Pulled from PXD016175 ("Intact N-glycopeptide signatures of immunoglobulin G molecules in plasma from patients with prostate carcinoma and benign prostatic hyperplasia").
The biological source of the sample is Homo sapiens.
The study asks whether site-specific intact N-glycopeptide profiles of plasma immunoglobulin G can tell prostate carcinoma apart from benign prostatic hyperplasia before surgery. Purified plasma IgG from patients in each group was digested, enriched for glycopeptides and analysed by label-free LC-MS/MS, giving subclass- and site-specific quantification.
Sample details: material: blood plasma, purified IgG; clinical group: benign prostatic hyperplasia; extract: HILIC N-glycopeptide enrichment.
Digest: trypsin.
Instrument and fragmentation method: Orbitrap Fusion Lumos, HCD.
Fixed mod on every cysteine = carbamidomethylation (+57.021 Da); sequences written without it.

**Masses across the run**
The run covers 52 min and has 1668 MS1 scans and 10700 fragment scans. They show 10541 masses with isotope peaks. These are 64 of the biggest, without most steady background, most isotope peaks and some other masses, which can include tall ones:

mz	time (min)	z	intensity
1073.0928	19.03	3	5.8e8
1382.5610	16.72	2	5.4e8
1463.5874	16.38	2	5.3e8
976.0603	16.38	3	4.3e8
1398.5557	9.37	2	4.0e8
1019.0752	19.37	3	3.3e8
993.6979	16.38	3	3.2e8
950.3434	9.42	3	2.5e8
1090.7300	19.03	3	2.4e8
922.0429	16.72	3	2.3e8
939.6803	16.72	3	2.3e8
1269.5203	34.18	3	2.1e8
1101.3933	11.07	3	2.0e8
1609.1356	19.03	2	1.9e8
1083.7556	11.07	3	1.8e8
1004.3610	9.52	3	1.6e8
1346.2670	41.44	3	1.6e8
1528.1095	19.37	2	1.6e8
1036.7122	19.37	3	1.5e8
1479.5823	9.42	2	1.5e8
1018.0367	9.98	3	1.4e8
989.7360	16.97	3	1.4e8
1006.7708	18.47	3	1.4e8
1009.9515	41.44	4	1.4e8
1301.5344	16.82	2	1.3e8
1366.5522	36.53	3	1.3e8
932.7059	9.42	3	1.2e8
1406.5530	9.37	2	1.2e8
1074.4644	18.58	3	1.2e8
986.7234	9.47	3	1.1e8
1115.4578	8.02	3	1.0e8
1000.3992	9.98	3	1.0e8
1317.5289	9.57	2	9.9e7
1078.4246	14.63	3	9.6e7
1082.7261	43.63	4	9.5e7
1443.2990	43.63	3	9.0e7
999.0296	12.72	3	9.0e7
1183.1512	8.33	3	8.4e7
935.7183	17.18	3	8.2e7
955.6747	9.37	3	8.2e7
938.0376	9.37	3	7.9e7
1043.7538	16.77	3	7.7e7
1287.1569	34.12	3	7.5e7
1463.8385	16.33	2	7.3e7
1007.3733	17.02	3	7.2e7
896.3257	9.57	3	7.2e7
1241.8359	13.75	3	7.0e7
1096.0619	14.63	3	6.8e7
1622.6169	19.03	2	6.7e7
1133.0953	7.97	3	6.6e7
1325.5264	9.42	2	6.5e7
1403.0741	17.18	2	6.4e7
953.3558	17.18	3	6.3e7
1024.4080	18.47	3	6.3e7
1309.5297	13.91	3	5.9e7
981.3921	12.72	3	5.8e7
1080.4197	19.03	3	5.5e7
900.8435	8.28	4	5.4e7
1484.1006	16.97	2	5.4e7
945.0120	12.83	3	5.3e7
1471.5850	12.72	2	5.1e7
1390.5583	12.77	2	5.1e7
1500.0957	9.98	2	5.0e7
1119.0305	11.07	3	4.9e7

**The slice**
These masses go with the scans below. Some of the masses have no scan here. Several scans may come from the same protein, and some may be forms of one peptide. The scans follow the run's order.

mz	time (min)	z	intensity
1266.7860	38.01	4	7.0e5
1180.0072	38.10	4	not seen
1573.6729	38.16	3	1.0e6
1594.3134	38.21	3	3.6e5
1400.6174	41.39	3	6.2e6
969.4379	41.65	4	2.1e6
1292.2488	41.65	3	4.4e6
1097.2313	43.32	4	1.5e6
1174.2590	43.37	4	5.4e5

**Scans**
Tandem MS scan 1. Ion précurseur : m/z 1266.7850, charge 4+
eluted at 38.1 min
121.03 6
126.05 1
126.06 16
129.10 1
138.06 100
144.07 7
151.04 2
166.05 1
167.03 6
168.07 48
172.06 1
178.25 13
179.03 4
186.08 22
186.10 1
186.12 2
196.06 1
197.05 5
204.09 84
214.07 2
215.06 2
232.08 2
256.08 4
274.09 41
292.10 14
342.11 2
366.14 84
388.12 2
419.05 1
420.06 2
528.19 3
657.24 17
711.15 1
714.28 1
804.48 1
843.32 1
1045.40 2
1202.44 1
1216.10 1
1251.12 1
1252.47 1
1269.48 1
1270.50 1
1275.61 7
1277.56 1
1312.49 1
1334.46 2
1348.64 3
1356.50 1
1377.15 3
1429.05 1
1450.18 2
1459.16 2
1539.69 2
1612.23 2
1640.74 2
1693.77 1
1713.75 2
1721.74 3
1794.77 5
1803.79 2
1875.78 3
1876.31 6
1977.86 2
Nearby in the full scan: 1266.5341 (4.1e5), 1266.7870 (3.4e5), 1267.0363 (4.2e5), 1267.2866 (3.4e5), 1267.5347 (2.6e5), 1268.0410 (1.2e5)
Best hit: LAGKPTHVN(HexNAc5Hex6Fuc1NeuAc2)VSVVMAEVDGTCY at M+1
Confidence in the match: highly likely
Not ruled out: none
Protein: Isoform 1 of Immunoglobulin heavy constant alpha 1 (IGHA1, P01876-1)
Fragment assignments: 342.11 (y2); 714.28 (y6); 843.32 (y7); 1045.40 (y9); 138.06 (HexNAc fragment); 144.07 (HexNAc fragment); 168.07 (HexNAc-2H2O); 186.08 (HexNAc-H2O); 204.09 (HexNAc); 274.09 (NeuAc-H2O); 292.10 (NeuAc); 366.14 (HexHexNAc); 528.19 (Hex2HexNAc); 657.24 (HexHexNAcNeuAc); 1275.61 (Y1++); 1348.64 (Y1+Fuc++); 1377.15 (Y2++); 1450.18 (Y2+Fuc++); 186.12 (int. GK)

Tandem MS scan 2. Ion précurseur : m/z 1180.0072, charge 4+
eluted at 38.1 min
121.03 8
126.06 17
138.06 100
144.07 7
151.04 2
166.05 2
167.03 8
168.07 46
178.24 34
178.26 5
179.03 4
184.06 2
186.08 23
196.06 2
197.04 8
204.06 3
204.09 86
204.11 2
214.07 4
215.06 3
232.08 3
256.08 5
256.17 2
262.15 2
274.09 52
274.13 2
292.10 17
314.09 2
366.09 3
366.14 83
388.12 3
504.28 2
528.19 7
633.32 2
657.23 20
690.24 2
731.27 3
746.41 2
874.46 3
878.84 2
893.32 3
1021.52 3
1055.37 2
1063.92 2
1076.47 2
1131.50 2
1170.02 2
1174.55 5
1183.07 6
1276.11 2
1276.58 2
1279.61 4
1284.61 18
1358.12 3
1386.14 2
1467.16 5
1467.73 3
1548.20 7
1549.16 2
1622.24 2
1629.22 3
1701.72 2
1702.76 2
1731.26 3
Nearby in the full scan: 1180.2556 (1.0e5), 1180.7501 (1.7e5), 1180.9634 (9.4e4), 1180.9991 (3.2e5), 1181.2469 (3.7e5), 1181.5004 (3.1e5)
Best hit: AALAAFNAQNNGSNFQLEEISR with an N-glycan of about 2352 Da, composition not settled
Confidence in the match: highly likely
Not ruled out: none
Protein: Alpha-2-HS-glycoprotein (AHSG, P02765)
Fragment assignments: 262.15 (y2); 504.28 (y4); 633.32 (y5); 746.41 (y6); 874.46 (y7); 1021.52 (y8); 256.17 (b3); 138.06 (HexNAc fragment); 144.07 (HexNAc fragment); 168.07 (HexNAc-2H2O); 186.08 (HexNAc-H2O); 204.09 (HexNAc); 274.09 (NeuAc-H2O); 292.10 (NeuAc); 366.14 (HexHexNAc); 528.19 (Hex2HexNAc); 657.23 (HexHexNAcNeuAc); 1183.07 (Y0++); 1548.20 (Y4++)

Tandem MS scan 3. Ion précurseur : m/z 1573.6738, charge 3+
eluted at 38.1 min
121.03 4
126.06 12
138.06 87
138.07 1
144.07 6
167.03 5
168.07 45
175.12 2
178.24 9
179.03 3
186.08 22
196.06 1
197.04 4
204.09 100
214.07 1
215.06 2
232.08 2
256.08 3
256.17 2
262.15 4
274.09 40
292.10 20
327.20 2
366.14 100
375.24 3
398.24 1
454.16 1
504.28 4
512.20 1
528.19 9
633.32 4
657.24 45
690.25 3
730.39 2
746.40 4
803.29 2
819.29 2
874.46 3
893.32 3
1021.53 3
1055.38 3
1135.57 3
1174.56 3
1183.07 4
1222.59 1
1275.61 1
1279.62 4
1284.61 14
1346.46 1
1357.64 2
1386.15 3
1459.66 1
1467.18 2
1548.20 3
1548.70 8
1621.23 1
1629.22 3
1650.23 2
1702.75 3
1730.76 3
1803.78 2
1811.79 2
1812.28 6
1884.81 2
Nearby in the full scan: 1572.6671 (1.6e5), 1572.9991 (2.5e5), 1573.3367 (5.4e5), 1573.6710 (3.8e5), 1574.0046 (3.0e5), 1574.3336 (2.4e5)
Best hit: AALAAFNAQNNGSNFQLEEISR carrying about 2353 Da of N-glycan of unsettled composition, taking the precursor as the M+1 isotope peak
Confidence in the match: highly likely
Not ruled out: none
Protein: Alpha-2-HS-glycoprotein (AHSG, P02765)
Fragment assignments: 175.12 (y1); 262.15 (y2); 375.24 (y3); 504.28 (y4); 633.32 (y5); 746.40 (y6); 874.46 (y7); 1021.53 (y8); 1135.57 (y9); 1222.59 (y10); 1279.62 (y11); 256.17 (b3); 327.20 (b4); 398.24 (b5); 730.39 (b8); 138.06 (HexNAc fragment); 144.07 (HexNAc fragment); 168.07 (HexNAc-2H2O); 186.08 (HexNAc-H2O); 204.09 (HexNAc); 366.14 (HexHexNAc); 528.19 (Hex2HexNAc); 1183.07 (Y0++); 1284.61 (Y1++); 1386.15 (Y2++); 1467.18 (Y3++); 1548.20 (Y4++); 1629.22 (Y5++); 1548.70 (Y4++ M+1)

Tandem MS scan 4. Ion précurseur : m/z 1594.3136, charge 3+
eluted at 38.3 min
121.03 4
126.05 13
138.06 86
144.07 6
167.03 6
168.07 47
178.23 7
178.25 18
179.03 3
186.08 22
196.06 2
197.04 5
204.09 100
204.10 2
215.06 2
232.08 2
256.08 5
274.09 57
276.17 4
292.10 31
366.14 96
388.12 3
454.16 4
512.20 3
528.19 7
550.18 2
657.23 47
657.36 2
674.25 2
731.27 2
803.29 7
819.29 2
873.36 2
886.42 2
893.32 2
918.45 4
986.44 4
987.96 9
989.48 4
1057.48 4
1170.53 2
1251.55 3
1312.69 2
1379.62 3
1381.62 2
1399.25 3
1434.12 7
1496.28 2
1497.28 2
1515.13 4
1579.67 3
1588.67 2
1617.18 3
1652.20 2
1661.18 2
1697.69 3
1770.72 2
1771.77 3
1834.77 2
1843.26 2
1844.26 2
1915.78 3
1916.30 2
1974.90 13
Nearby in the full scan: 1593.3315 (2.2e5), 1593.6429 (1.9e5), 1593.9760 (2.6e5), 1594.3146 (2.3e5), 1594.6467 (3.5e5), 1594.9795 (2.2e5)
Best hit: VCQDCPLLAPLN(HexNAc5Hex6Fuc1NeuAc3)DTR at M+2
Confidence in the match: highly likely
Not ruled out: none
Protein: Alpha-2-HS-glycoprotein (AHSG, P02765)
Fragment assignments: 276.17 (y2); 873.36 (b7); 986.44 (b8); 1057.48 (b9); 138.06 (HexNAc fragment); 144.07 (HexNAc fragment); 168.07 (HexNAc-2H2O); 186.08 (HexNAc-H2O); 204.09 (HexNAc); 274.09 (NeuAc-H2O); 292.10 (NeuAc); 366.14 (HexHexNAc); 512.20 (HexHexNAcFuc); 528.19 (Hex2HexNAc); 657.23 (HexHexNAcNeuAc); 886.42 (Y0++); 987.96 (Y1++); 1170.53 (Y3++); 1251.55 (Y4++); 1974.90 (Y1)

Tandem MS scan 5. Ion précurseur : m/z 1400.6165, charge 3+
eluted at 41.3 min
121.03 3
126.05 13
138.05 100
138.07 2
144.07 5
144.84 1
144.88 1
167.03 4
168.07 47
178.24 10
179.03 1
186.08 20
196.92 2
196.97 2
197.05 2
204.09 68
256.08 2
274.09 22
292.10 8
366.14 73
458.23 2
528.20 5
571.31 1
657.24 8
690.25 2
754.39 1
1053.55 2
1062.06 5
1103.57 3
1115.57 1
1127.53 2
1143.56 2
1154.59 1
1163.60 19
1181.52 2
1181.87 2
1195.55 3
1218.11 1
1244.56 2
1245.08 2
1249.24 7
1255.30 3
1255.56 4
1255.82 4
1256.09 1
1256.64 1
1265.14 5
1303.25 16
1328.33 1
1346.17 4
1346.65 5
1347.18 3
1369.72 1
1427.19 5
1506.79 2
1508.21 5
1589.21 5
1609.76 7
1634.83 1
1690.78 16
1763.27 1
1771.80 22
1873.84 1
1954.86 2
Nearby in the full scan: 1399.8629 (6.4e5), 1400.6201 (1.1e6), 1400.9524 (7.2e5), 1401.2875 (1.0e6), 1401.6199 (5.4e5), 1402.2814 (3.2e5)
Best hit: VDKDLQSLEDILHQVEN(HexNAc4Hex6NeuAc1)K at M+1
Confidence in the match: highly likely
Not ruled out: none
Protein: Fibrinogen gamma chain (FGG, P02679)
Fragment assignments: 754.39 (y6); 458.23 (b4); 571.31 (b5); 1143.56 (b10); 1256.64 (b11); 1369.72 (b12); 1506.79 (b13); 1634.83 (b14); 138.05 (HexNAc fragment); 144.07 (HexNAc fragment); 168.07 (HexNAc-2H2O); 186.08 (HexNAc-H2O); 204.09 (HexNAc); 274.09 (NeuAc-H2O); 292.10 (NeuAc); 366.14 (HexHexNAc); 528.20 (Hex2HexNAc); 657.24 (HexHexNAcNeuAc); 1062.06 (Y0++); 1163.60 (Y1++); 1265.14 (Y2++); 1346.17 (Y3++); 1427.19 (Y4++); 1508.21 (Y5++)

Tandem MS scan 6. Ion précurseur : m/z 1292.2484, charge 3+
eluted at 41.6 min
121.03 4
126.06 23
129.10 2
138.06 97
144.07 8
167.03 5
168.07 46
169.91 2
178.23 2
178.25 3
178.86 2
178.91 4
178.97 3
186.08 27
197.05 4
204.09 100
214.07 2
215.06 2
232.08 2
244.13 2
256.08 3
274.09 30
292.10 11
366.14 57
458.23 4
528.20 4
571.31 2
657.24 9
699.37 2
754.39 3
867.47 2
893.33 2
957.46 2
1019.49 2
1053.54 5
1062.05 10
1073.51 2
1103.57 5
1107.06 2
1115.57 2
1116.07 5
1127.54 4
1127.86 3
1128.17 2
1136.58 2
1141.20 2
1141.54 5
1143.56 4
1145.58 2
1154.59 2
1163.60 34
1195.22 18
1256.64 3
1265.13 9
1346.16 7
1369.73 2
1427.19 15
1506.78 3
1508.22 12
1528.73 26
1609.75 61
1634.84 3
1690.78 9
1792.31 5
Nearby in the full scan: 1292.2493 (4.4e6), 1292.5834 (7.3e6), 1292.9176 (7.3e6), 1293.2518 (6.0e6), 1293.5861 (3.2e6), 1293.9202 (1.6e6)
Best hit: VDKDLQSLEDILHQVEN(HexNAc4Hex4NeuAc1)K
Confidence in the match: highly likely
Not ruled out: none
Protein: Fibrinogen gamma chain (FGG, P02679)
Fragment assignments: 754.39 (y6); 867.47 (y7); 458.23 (b4); 571.31 (b5); 699.37 (b6); 1143.56 (b10); 1256.64 (b11); 1369.73 (b12); 1506.78 (b13); 1634.84 (b14); 129.10 (y1-H2O); 244.13 (y2-NH3); 138.06 (HexNAc fragment); 144.07 (HexNAc fragment); 168.07 (HexNAc-2H2O); 186.08 (HexNAc-H2O); 204.09 (HexNAc); 274.09 (NeuAc-H2O); 292.10 (NeuAc); 366.14 (HexHexNAc); 528.20 (Hex2HexNAc); 657.24 (HexHexNAcNeuAc); 1062.05 (Y0++); 1163.60 (Y1++); 1265.13 (Y2++); 1346.16 (Y3++); 1427.19 (Y4++); 1508.22 (Y5++)

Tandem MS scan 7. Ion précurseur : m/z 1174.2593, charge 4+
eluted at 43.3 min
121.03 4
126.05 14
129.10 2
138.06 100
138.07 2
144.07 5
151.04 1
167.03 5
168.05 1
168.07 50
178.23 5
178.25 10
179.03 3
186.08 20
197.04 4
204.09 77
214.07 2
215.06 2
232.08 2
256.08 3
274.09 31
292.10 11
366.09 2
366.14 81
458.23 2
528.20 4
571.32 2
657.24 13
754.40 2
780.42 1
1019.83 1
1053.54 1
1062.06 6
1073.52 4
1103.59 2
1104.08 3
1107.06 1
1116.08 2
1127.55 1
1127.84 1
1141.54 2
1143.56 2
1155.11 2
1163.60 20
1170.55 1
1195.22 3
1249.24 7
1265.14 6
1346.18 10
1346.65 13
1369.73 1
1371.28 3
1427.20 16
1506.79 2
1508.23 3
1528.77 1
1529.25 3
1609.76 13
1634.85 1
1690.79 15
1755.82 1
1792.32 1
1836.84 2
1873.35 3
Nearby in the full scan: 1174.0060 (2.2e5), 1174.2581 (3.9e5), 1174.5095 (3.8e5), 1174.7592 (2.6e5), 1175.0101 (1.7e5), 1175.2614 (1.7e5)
Best hit: VDKDLQSLEDILHQVEN(HexNAc5Hex6NeuAc2)K at M+1
Confidence in the match: highly likely
Not ruled out: none
Protein: Fibrinogen gamma chain (FGG, P02679)
Fragment assignments: 754.40 (y6); 458.23 (b4); 571.32 (b5); 1143.56 (b10); 1369.73 (b12); 1506.79 (b13); 1634.85 (b14); 129.10 (y1-H2O); 138.06 (HexNAc fragment); 144.07 (HexNAc fragment); 168.07 (HexNAc-2H2O); 186.08 (HexNAc-H2O); 204.09 (HexNAc); 274.09 (NeuAc-H2O); 292.10 (NeuAc); 366.14 (HexHexNAc); 528.20 (Hex2HexNAc); 657.24 (HexHexNAcNeuAc); 1062.06 (Y0++); 1163.60 (Y1++); 1265.14 (Y2++); 1346.18 (Y3++); 1427.20 (Y4++); 1508.23 (Y5++)

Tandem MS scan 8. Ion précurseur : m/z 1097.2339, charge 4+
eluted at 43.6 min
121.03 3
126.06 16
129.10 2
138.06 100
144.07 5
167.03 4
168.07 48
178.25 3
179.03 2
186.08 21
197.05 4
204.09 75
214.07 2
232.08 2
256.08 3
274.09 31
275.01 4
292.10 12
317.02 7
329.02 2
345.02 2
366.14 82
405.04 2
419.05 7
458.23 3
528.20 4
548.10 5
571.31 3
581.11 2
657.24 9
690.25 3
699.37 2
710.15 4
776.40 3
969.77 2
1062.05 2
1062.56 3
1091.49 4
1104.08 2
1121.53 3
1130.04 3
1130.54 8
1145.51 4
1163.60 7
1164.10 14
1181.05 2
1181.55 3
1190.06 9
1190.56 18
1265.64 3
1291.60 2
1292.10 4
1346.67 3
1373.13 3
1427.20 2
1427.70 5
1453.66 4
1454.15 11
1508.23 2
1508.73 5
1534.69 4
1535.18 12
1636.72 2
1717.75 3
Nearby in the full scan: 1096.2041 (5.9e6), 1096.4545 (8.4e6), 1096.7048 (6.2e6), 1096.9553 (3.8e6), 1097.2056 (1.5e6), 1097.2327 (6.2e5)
Best hit: unidentified

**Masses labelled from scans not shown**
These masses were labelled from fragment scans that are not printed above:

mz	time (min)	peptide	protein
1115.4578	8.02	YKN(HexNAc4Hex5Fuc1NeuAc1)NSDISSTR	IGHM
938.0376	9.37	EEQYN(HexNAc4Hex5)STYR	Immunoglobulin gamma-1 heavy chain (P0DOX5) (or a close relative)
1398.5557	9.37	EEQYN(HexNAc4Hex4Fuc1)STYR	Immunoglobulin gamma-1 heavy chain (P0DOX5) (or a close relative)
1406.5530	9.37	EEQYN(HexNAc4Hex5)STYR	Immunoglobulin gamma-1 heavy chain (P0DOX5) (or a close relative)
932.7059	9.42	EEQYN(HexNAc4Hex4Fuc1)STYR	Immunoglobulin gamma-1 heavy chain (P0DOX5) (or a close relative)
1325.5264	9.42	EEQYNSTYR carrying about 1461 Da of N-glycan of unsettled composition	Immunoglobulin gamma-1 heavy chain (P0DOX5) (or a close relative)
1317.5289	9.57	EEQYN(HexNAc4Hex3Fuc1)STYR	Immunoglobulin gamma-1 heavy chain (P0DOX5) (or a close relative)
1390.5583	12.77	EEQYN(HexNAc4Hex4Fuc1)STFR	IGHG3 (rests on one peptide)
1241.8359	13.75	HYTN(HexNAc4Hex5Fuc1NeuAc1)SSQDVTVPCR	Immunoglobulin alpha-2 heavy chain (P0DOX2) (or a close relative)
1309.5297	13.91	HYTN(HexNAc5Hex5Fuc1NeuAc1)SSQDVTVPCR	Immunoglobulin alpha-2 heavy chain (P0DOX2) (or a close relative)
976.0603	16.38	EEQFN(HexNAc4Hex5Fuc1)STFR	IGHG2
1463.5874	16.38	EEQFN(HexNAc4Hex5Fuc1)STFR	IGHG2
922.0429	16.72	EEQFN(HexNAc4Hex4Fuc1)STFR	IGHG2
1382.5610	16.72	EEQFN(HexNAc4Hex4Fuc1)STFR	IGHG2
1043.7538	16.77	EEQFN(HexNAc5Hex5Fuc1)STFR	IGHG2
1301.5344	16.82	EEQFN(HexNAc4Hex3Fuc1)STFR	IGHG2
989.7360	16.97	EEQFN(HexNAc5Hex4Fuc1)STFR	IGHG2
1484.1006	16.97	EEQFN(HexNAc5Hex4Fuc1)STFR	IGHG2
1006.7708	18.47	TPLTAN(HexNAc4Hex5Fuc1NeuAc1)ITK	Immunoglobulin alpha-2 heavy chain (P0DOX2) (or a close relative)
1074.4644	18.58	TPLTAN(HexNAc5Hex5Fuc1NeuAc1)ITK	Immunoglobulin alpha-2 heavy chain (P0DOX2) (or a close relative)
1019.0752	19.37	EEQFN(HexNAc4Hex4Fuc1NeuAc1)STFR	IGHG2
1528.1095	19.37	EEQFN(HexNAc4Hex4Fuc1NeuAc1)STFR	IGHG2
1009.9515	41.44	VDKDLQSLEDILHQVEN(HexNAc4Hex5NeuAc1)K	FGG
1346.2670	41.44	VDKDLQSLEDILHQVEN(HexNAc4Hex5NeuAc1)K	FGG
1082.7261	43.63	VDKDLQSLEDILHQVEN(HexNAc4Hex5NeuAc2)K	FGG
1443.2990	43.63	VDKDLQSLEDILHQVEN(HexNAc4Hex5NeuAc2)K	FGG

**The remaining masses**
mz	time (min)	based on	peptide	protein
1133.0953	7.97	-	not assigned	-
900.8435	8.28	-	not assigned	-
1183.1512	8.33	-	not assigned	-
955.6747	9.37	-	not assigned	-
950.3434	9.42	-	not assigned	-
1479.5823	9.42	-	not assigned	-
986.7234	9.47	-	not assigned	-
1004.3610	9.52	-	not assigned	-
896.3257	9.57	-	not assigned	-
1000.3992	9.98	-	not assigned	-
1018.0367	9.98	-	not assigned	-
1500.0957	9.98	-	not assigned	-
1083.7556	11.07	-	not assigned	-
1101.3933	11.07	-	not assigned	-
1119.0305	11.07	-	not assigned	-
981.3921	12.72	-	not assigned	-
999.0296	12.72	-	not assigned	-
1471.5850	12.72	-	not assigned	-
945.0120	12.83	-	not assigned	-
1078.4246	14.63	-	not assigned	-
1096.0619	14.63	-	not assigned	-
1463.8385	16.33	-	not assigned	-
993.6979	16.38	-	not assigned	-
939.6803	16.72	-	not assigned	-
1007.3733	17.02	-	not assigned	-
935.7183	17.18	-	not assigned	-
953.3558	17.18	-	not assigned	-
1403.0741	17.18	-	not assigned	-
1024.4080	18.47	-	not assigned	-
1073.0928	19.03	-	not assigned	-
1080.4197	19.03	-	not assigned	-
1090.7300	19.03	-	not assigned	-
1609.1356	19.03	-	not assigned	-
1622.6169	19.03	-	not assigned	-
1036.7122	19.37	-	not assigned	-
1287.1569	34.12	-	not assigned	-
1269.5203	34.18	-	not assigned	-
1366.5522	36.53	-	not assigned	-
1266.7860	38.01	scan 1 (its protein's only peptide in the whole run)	LAGKPTHVN(HexNAc5Hex6Fuc1NeuAc2)VSVVMAEVDGTCY at M+1	IGHA1 (rests on one peptide)
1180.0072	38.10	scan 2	AALAAFNAQNNGSNFQLEEISR with an N-glycan of about 2352 Da, composition not settled	AHSG
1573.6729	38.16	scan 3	AALAAFNAQNNGSNFQLEEISR with an N-glycan of about 2353 Da, composition not settled, taking the precursor as the M+1 isotope peak	AHSG
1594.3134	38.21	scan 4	VCQDCPLLAPLN(HexNAc5Hex6Fuc1NeuAc3)DTR at M+2	AHSG
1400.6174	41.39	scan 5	VDKDLQSLEDILHQVEN(HexNAc4Hex6NeuAc1)K at M+1	FGG
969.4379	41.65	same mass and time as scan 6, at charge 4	VDKDLQSLEDILHQVEN(HexNAc4Hex4NeuAc1)K	FGG
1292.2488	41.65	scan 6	VDKDLQSLEDILHQVEN(HexNAc4Hex4NeuAc1)K	FGG
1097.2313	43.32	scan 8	not assigned	-
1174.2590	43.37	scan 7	VDKDLQSLEDILHQVEN(HexNAc5Hex6NeuAc2)K at M+1	FGG

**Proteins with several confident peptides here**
- Scans 2, 3 and 4: 2 peptides of Alpha-2-HS-glycoprotein (AHSG, P02765). These scans cover residues 145-159 and 166-187 of its 367 residues.